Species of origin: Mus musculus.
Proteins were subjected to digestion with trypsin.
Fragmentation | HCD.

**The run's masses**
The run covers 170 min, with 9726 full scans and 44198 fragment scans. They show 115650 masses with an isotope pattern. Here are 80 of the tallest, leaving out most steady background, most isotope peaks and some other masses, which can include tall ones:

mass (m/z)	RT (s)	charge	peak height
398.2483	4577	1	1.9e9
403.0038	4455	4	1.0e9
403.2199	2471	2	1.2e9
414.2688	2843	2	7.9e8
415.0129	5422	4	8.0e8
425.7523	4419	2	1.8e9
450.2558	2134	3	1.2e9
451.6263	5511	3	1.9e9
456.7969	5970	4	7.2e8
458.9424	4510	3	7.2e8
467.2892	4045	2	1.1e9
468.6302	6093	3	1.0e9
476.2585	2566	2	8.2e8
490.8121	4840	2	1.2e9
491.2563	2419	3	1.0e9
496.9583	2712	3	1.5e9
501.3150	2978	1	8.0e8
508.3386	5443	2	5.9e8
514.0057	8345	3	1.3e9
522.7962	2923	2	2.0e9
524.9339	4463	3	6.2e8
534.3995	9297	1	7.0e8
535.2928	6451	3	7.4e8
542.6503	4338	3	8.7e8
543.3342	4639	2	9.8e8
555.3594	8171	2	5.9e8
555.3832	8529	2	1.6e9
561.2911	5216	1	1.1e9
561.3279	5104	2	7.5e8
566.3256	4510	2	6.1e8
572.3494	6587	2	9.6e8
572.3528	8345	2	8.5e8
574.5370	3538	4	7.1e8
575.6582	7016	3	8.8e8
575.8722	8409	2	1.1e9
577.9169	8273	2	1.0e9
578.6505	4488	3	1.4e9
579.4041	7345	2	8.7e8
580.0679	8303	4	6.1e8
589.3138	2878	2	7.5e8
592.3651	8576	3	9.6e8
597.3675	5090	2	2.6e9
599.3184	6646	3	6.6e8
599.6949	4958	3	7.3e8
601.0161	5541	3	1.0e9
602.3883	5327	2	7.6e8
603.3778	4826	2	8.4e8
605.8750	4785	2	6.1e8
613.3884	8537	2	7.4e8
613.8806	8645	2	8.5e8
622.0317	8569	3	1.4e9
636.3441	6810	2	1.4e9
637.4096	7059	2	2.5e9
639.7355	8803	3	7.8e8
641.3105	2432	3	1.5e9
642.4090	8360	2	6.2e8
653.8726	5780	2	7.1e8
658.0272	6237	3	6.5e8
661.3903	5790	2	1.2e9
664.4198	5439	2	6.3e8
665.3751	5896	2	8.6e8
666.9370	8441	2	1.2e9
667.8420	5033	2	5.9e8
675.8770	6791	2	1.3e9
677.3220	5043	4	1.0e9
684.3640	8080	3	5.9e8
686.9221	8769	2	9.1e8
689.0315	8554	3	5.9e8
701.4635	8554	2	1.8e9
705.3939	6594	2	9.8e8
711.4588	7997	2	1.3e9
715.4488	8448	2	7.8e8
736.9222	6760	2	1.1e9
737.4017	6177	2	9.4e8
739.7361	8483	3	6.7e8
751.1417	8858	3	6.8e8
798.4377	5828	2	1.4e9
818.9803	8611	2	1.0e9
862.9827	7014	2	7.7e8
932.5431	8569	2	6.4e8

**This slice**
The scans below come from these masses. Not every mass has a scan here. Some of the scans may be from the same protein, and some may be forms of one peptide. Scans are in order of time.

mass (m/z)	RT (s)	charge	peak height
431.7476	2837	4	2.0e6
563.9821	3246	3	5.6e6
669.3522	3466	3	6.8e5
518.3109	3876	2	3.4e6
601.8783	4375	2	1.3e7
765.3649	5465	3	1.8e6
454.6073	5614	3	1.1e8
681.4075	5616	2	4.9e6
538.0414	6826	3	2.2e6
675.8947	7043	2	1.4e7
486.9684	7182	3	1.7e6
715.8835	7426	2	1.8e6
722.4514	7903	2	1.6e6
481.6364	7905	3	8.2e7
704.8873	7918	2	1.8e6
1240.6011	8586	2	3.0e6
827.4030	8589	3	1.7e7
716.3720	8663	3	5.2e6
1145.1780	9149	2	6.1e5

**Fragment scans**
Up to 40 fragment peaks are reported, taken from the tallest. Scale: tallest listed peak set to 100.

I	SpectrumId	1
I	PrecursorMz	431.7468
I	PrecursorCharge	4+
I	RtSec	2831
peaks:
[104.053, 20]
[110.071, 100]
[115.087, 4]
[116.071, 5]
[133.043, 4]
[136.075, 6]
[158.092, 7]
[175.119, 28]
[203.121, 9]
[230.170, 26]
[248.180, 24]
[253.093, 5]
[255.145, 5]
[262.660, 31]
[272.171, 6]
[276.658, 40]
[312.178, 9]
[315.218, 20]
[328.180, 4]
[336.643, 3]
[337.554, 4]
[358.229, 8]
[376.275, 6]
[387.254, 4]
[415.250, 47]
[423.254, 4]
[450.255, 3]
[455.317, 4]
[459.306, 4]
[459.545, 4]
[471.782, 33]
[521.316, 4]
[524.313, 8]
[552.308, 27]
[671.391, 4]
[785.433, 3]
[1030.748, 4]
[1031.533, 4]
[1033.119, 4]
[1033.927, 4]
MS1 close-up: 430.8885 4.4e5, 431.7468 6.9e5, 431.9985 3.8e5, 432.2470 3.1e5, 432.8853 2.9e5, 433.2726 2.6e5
Proposed sequence: (+229.16)-GAGHMVPTDK(+229.16)PR - near certain, 99%
Source protein: Lysosomal protective protein (Ctsa, P16675)
What each peak is:
mz,ion
104.053,Imm-M
110.071,Imm-H
158.092,y1-NH3
175.119,y1
230.170,cleaved tag
255.145,y2-NH3
272.171,y2
276.658,b4++
315.218,y3++
358.229,b2
387.254,a3
415.250,b3
423.254,y5++
455.317,int K(+229.16)P
471.782,y6++
521.316,y7++
524.313,a4
552.308,b4
671.391,int PTDK(+229.16)

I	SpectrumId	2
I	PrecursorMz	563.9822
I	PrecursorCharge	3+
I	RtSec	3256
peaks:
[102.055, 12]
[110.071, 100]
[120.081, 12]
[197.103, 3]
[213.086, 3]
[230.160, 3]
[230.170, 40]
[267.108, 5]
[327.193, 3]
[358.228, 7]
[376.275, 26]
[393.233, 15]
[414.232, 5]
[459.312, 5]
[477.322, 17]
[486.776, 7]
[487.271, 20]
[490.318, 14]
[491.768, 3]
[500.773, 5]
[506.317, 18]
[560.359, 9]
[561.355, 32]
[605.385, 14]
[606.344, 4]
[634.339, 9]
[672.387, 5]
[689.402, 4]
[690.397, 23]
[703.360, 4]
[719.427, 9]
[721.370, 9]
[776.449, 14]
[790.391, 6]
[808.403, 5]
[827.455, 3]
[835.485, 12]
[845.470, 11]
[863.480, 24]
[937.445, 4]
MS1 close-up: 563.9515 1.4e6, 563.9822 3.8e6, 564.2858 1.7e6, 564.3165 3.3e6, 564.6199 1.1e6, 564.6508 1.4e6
Proposed sequence: (+229.16)-YIVNGSHEANK(+229.16) - near certain, 99%
Source protein: Eukaryotic translation initiation factor 5 (Eif5, P59325)
What each peak is:
mz,ion
102.055,Imm-E
110.071,Imm-H
230.170,cleaved tag
267.108,int HE
376.275,y1
393.233,b1
414.232,y5++
490.318,y2
491.768,b7-H2O++
500.773,b7++
506.317,b2
561.355,y3
605.385,b3
672.387,y4-H2O
690.397,y4
719.427,b4
776.449,b5
827.455,y5
835.485,a6
845.470,b6-H2O
863.480,b6
Probably mixed in: (+229.16)-QEFSSEEM(+15.99)TK(+229.16) (3+, m/z 563.95): y2 477.322, b2 487.271, b3 634.339, b4 721.370, b5 808.403, b6 937.445

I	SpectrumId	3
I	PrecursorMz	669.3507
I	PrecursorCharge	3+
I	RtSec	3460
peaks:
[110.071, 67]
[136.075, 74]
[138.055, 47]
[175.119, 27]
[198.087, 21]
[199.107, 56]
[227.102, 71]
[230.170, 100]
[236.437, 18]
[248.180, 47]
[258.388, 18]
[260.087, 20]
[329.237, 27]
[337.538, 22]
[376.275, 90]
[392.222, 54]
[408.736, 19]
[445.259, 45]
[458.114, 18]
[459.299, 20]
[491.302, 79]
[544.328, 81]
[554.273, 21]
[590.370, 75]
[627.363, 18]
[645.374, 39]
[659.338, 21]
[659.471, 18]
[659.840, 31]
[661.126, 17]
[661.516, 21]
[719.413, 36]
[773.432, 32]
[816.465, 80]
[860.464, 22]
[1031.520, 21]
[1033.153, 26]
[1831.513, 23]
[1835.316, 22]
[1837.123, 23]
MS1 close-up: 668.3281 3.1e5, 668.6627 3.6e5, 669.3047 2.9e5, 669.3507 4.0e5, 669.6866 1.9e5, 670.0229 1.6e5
Proposed sequence: (+229.16)-NTVTQSASGDPEVDK(+229.16) - near certain, 99%
Source protein: Eukaryotic translation initiation factor 2A (Eif2a, Q8BJW6)
What each peak is:
mz,ion
230.170,cleaved tag
260.087,int SGD
376.275,y1
408.736,y5++
445.259,b2
491.302,y2
544.328,b3
590.370,y3
627.363,b4-H2O
645.374,b4
719.413,y4
773.432,b5
816.465,y5
860.464,b6

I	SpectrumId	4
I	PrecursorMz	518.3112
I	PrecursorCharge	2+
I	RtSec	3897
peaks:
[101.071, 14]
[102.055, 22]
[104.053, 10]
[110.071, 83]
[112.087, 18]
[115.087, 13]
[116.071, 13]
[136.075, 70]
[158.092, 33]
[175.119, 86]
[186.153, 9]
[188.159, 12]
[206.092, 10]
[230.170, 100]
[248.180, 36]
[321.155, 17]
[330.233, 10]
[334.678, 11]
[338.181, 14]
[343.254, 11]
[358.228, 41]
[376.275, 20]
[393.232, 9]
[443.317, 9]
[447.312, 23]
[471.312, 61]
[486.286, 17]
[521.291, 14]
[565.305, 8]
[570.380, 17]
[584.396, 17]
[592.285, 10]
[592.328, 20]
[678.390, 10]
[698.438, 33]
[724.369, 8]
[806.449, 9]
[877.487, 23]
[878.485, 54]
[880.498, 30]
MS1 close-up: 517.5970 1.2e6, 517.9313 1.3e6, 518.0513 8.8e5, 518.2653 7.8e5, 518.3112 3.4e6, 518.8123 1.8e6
Proposed sequence: (+229.16)-QLVAGYR - very likely, 95%
Source protein: Isoform 2 of Nucleolar protein 4 (Nol4, P60954-2) (or a close relative)
What each peak is:
mz,ion
101.071,Imm-Q
112.087,Imm-R-NH3
136.075,Imm-Y
158.092,y1-NH3
175.119,y1
230.170,cleaved tag
321.155,y2-NH3
330.233,a1
338.181,y2
358.228,b1
443.317,a2
471.312,b2
565.305,y5
570.380,b3
678.390,y6
698.438,b5

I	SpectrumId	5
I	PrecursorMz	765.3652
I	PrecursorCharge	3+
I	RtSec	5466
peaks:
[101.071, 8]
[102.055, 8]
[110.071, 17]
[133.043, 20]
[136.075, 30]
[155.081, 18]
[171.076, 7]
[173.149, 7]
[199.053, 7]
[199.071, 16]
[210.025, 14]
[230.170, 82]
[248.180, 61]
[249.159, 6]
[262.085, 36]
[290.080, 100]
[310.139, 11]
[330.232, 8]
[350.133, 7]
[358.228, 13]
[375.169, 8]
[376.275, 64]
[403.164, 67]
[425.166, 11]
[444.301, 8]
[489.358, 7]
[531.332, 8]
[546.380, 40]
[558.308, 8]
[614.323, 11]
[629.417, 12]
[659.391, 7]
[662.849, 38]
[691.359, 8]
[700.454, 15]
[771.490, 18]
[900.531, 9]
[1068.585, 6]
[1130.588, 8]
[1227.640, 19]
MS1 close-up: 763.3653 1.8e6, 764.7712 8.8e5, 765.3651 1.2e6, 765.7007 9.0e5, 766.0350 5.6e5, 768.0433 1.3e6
Proposed sequence: unassigned

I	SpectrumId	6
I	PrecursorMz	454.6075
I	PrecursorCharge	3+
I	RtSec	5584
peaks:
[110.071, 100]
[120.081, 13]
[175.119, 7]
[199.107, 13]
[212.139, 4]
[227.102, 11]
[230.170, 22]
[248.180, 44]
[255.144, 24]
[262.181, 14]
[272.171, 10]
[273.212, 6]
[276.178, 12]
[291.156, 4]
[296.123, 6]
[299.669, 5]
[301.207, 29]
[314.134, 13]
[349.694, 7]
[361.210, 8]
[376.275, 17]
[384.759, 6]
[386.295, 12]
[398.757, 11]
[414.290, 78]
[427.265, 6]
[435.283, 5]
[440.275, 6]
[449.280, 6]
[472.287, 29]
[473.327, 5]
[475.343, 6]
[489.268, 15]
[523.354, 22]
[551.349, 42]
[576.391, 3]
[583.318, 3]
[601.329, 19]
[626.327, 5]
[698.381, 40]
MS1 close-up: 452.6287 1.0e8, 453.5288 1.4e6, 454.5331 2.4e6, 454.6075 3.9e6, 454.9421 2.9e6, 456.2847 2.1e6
Proposed sequence: (+229.16)-ALHIPESLPR - near certain, 99%
Source protein: Lysosomal protective protein (Ctsa, P16675)
What each peak is:
mz,ion
110.071,Imm-H
175.119,y1
199.107,int PE-CO
227.102,int PE
230.170,cleaved tag
255.144,y2-NH3
272.171,y2
273.212,a1
276.178,b3++
296.123,int PES-H2O
301.207,b1
314.134,int PES
349.694,y6++
386.295,a2
414.290,b2
472.287,y4
523.354,a3
551.349,b3
583.318,y5-H2O
601.329,y5
698.381,y6

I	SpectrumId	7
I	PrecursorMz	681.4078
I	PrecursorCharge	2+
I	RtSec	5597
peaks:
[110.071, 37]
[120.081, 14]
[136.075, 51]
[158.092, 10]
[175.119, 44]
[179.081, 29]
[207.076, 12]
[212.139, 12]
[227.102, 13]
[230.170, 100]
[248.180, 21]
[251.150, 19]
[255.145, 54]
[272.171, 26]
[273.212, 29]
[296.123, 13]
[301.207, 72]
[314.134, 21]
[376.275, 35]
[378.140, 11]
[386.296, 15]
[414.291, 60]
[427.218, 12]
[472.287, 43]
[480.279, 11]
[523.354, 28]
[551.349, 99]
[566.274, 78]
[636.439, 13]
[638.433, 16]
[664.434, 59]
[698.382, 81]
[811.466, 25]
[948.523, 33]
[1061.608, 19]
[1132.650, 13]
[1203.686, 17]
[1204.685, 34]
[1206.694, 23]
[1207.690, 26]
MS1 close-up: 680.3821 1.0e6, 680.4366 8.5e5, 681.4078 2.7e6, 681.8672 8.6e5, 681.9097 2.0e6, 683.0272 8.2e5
Same neutral mass as scan 6, in a different charge state and at about the same time. Shared peaks include scan 6's b1, b2, b3, y1, y2, y4 and y6.
Proposed sequence: (+229.16)-ALHIPESLPR - near certain, 99%
Source protein: Lysosomal protective protein (Ctsa, P16675)
What each peak is:
mz,ion
110.071,Imm-H
158.092,y1-NH3
175.119,y1
227.102,int PE
230.170,cleaved tag
251.150,int LH
255.145,y2-NH3
272.171,y2
273.212,a1
296.123,int PES-H2O
301.207,b1
314.134,int PES
386.296,a2
414.291,b2
427.218,int IPES
472.287,y4
480.279,b7-H2O++
523.354,a3
551.349,b3
636.439,a4
664.434,b4
698.382,y6
811.466,y7
948.523,y8
1061.608,y9

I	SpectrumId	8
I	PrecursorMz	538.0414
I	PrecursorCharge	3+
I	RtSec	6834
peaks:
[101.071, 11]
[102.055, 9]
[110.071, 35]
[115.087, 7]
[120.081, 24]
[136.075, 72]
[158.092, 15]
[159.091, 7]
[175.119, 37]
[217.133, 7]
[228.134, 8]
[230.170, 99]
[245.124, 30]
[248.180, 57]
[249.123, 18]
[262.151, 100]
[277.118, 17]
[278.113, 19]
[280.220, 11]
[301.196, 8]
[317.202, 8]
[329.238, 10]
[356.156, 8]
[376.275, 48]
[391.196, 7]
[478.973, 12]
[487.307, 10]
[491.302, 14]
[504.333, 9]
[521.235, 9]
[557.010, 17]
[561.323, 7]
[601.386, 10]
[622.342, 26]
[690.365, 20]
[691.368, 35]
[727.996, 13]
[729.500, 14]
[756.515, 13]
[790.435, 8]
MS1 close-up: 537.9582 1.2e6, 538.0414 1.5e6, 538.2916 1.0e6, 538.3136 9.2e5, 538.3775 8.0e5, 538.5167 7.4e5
Proposed sequence: (+229.16)-VLGK(+229.16)PLGLK(+229.16) - very likely, 90%
Source protein: Probable ATP-dependent RNA helicase DDX49 (Ddx49, Q4FZF3)
What each peak is:
mz,ion
230.170,cleaved tag
329.238,b1
376.275,y1
756.515,y5

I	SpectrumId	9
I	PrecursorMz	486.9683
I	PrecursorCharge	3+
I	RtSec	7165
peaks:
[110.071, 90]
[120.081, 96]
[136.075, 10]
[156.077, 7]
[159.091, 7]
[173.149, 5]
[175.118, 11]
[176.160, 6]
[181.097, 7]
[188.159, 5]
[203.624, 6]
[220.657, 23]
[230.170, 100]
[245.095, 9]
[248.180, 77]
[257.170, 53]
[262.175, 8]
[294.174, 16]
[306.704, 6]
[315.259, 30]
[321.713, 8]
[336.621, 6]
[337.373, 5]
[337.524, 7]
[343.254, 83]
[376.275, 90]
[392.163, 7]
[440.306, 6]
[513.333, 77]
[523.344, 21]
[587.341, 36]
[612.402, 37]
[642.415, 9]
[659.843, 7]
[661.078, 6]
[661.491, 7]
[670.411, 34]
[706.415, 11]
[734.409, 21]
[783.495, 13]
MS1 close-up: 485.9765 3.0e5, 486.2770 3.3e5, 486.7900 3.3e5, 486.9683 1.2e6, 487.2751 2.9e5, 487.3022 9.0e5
Proposed sequence: (+229.16)-IPM(+15.99)FIVHK(+229.16) - near certain, 99%
Source protein: Prolyl endopeptidase (Prep, Q9QUR6)
What each peak is:
mz,ion
110.071,Imm-H
120.081,Imm-F
230.170,cleaved tag
245.095,int PM(+15.99)
257.170,y2++
306.704,y3++
315.259,a1
343.254,b1
376.275,y1
392.163,int PM(+15.99)F
440.306,b2
513.333,y2
523.344,b3-CH4SO
587.341,b3
612.402,y3
670.411,b4-CH4SO
706.415,a4
734.409,b4
783.495,b5-CH4SO

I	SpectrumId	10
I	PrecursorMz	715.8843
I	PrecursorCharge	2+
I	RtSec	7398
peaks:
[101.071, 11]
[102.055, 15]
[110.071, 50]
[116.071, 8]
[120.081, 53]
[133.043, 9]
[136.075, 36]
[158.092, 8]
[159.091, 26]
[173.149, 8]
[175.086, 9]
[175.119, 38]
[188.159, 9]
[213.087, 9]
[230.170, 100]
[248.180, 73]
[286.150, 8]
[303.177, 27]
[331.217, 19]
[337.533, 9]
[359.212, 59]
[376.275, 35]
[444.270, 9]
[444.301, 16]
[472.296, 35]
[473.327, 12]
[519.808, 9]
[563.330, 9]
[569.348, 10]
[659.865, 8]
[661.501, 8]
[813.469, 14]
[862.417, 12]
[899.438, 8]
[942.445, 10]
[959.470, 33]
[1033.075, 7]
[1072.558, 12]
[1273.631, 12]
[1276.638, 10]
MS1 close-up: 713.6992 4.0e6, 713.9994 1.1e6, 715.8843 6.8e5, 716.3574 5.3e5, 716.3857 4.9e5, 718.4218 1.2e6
Proposed sequence: (+229.16)-ELPPFWEQR - near certain, 99%
Source protein: Helicase-like transcription factor (Hltf, Q6PCN7)
What each peak is:
mz,ion
101.071,Imm-Q
102.055,Imm-E
120.081,Imm-F
158.092,y1-NH3
159.091,Imm-W
175.119,y1
230.170,cleaved tag
286.150,y2-NH3
303.177,y2
331.217,a1
359.212,b1
444.301,a2
472.296,b2
569.348,b3
813.469,b5
862.417,y6
942.445,y7-NH3
959.470,y7
1072.558,y8

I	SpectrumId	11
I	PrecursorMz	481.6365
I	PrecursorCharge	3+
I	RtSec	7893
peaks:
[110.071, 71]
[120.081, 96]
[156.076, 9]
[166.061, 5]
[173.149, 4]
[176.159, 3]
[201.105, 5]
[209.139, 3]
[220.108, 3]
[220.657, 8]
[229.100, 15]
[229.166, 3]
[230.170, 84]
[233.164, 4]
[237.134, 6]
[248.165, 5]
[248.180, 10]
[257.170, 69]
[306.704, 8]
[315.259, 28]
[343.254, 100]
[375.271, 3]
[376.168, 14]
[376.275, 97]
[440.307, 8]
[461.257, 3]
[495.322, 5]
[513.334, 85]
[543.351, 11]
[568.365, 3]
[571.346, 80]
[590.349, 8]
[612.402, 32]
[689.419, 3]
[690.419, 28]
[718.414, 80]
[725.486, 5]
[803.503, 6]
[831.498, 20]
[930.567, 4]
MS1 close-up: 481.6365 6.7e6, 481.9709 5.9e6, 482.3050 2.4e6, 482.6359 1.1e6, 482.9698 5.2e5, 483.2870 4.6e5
Compared with scan 9, this peptide measures about 16.00 Da lighter. Shared peaks include scan 9's b1, b2, y1, y2, y2++, y3 and y3++. Moved by the same mass: scan 9's b3 to 571.346, b4 to 718.414.
Proposed sequence: (+229.16)-IPMFIVHK(+229.16) - near certain, 99%
Source protein: Prolyl endopeptidase (Prep, Q9QUR6)
What each peak is:
mz,ion
110.071,Imm-H
120.081,Imm-F
201.105,int PM-CO
209.139,int VH-CO
229.100,int PM
230.170,cleaved tag
237.134,int VH
257.170,y2++
306.704,y3++
315.259,a1
343.254,b1
376.168,int PMF
376.275,y1
440.307,b2
495.322,y2-H2O
513.334,y2
543.351,a3
571.346,b3
612.402,y3
690.419,a4
718.414,b4
725.486,y4
803.503,a5
831.498,b5
930.567,b6

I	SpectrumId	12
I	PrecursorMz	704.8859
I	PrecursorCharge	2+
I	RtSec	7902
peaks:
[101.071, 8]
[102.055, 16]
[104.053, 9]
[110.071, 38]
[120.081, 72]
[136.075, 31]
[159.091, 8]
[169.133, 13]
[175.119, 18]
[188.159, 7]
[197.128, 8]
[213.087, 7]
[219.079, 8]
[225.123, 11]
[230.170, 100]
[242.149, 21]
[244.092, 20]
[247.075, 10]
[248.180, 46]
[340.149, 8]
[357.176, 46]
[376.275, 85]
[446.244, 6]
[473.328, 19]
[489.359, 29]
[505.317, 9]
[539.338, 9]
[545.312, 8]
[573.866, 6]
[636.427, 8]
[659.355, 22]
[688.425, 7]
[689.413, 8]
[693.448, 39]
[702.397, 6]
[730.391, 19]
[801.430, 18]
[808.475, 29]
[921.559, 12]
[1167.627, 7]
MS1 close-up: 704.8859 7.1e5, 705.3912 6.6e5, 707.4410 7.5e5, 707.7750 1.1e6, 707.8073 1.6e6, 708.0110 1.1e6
Proposed sequence: LQDMLDGFIK(+229.16) - near certain, 99%
Source protein: Eukaryotic translation initiation factor 5 (Eif5, P59325)
What each peak is:
mz,ion
101.071,Imm-Q
104.053,Imm-M
120.081,Imm-F
219.079,int DM-CO
225.123,b2-NH3
230.170,cleaved tag
242.149,b2
244.092,int QD
247.075,int DM
340.149,b3-NH3
357.176,b3
376.275,y1
489.359,y2
636.427,y3
693.448,y4
808.475,y5
921.559,y6
1167.627,y8

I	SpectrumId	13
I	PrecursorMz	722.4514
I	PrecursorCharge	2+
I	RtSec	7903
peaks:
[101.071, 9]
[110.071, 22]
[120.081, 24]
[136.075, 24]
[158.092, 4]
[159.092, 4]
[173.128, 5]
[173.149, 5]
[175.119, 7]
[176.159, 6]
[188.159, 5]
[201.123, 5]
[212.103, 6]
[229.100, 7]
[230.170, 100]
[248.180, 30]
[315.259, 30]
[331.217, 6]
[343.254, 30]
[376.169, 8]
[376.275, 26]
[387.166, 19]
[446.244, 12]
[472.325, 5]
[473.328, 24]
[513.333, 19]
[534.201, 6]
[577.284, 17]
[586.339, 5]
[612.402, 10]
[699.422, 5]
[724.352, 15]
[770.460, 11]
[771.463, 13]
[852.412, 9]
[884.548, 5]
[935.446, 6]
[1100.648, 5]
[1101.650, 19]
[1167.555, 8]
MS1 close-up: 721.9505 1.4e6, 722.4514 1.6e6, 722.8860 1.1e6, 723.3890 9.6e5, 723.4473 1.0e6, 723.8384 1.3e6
Proposed sequence: (+229.16)-IPMFIVHK(+229.16) selected as M+1 - near certain, 98%
Source protein: Prolyl endopeptidase (Prep, Q9QUR6)
What each peak is:
mz,ion
110.071,Imm-H
120.081,Imm-F
230.170,cleaved tag
315.259,a1
343.254,b1
376.169,int PMF
376.275,y1
513.333,y2
612.402,y3
1100.648,y7
1101.650,y7 isotope

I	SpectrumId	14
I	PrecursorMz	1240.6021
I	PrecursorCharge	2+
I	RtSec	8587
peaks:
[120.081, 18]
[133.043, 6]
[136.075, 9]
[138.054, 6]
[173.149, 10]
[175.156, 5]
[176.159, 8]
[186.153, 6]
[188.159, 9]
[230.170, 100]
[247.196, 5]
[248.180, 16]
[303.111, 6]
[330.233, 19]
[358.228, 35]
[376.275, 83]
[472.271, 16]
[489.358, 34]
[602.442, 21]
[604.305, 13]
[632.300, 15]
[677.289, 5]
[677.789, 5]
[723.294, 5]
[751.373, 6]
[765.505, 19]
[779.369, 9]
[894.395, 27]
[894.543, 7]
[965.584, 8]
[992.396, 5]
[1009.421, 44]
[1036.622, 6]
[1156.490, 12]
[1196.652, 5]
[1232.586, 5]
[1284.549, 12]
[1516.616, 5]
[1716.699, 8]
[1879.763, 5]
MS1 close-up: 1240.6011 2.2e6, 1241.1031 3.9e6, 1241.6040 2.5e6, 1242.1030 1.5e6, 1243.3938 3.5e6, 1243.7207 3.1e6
Proposed sequence: (+229.16)-QNC(+57.02)FDDFQC(+57.02)AAEYLIK(+229.16) - near certain, 99%
Source protein: Prolyl endopeptidase (Prep, Q9QUR6)
What each peak is:
mz,ion
120.081,Imm-F
133.043,Imm-C(cam)
136.075,Imm-Y
230.170,cleaved tag
303.111,int C(+57.02)AA
330.233,a1
358.228,b1
376.275,y1
472.271,b2
489.358,y2
602.442,y3
604.305,a3
632.300,b3
751.373,a4
765.505,y4
779.369,b4
894.395,b5
894.543,y5
965.584,y6
992.396,b6-NH3
1009.421,b6
1036.622,y7
1156.490,b7
1196.652,y8
1284.549,b8

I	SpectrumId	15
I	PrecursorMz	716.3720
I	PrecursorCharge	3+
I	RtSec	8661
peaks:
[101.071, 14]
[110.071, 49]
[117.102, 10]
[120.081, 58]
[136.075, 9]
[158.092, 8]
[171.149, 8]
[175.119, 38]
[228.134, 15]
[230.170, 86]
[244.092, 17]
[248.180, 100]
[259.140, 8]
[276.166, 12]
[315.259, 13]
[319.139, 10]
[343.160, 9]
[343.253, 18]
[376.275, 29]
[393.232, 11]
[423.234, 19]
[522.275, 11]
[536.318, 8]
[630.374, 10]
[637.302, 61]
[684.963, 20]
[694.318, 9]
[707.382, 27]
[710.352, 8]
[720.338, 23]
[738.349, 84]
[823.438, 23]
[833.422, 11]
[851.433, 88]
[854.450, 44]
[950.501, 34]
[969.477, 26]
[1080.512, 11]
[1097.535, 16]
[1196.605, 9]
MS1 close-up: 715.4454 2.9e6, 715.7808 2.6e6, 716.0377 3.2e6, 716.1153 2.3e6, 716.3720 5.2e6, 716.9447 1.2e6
Proposed sequence: (+229.16)-YEDTLVVQDFGNIFTR selected as M+1 - near certain, 99%
Source protein: Lysosomal protective protein (Ctsa, P16675)
What each peak is:
mz,ion
101.071,Imm-Q
120.081,Imm-F
136.075,Imm-Y
158.092,y1-NH3
175.119,y1
228.134,int VQ
230.170,cleaved tag
244.092,int QD
259.140,y2-NH3
276.166,y2
319.139,int FGN
343.160,int VQD
393.232,b1
423.234,y3
522.275,b2
536.318,y4
637.302,b3
707.382,y6
710.352,a4
720.338,b4-H2O
738.349,b4
823.438,a5
833.422,b5-H2O
851.433,b5
854.450,y7
950.501,b6
969.477,y8
1080.512,y9-NH3
1097.535,y9
1196.605,y10

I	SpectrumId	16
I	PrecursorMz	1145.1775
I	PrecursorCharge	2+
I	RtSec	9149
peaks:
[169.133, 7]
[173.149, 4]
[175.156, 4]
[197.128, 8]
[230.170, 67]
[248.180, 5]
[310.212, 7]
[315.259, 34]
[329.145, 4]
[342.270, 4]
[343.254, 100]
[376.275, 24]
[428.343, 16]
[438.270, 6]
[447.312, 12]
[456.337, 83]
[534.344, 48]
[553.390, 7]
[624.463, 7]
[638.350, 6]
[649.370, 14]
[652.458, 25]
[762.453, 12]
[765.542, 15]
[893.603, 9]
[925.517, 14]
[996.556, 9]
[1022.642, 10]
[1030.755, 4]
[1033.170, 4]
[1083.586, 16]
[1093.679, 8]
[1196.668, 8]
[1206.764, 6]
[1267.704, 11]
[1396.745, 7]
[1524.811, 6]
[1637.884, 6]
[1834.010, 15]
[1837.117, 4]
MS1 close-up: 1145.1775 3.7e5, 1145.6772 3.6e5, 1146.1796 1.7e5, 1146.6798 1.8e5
Proposed sequence: (+229.16)-LLPVLQEALSAYLDSAK(+229.16) - near certain, 99%
Source protein: Exopolyphosphatase PRUNE1 (Prune1, Q8BIW1)
What each peak is:
mz,ion
169.133,int PV-CO
197.128,int PV
230.170,cleaved tag
310.212,int LPV
315.259,a1
329.145,int QEA
343.254,b1
376.275,y1
428.343,a2
438.270,int PVLQ
447.312,y2
456.337,b2
534.344,y3
553.390,b3
624.463,a4
638.350,int PVLQEA
649.370,y4
652.458,b4
762.453,y5
765.542,b5
893.603,b6
925.517,y6
996.556,y7
1022.642,b7
1083.586,y8
1093.679,b8
1196.668,y9
1206.764,b9
1267.704,y10
1396.745,y11
1524.811,y12
1637.884,y13
1834.010,y15

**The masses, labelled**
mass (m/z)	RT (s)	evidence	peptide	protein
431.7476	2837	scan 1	(+229.16)-GAGHMVPTDK(+229.16)PR	Ctsa
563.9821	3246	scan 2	(+229.16)-YIVNGSHEANK(+229.16)	Eif5
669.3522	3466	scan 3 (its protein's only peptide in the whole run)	(+229.16)-NTVTQSASGDPEVDK(+229.16)	Eif2a (rests on one peptide)
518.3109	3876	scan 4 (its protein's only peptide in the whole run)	(+229.16)-QLVAGYR	Nol4 (or a close relative) (rests on one peptide)
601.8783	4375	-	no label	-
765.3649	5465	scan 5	no label	-
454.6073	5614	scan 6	(+229.16)-ALHIPESLPR	Ctsa
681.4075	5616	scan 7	(+229.16)-ALHIPESLPR	Ctsa
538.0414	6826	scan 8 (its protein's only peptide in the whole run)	(+229.16)-VLGK(+229.16)PLGLK(+229.16)	Ddx49 (rests on one peptide)
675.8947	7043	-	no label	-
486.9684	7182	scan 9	(+229.16)-IPM(+15.99)FIVHK(+229.16)	Prep
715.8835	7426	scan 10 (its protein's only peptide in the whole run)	(+229.16)-ELPPFWEQR	Hltf (rests on one peptide)
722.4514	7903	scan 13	(+229.16)-IPMFIVHK(+229.16) selected as M+1	Prep
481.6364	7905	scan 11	(+229.16)-IPMFIVHK(+229.16)	Prep
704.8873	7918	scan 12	LQDMLDGFIK(+229.16)	Eif5
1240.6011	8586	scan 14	(+229.16)-QNC(+57.02)FDDFQC(+57.02)AAEYLIK(+229.16)	Prep
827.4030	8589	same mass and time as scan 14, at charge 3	(+229.16)-QNC(+57.02)FDDFQC(+57.02)AAEYLIK(+229.16)	Prep
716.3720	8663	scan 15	(+229.16)-YEDTLVVQDFGNIFTR selected as M+1	Ctsa
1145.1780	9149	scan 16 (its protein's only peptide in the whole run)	(+229.16)-LLPVLQEALSAYLDSAK(+229.16)	Prune1 (rests on one peptide)

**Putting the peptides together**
- Scans 1, 6, 7 and 15: 3 peptides of Lysosomal protective protein (Ctsa, P16675). These scans cover residues 286-301, 343-352 and 448-459 of its 474 residues.
- Scans 2 and 12: 2 peptides of Eukaryotic translation initiation factor 5 (Eif5, P59325). These scans cover residues 74-94 of its 429 residues.
- Scans 9, 11, 13 and 14: 2 peptides of Prolyl endopeptidase (Prep, Q9QUR6). These scans cover residues 450-457 and 524-539 of its 710 residues.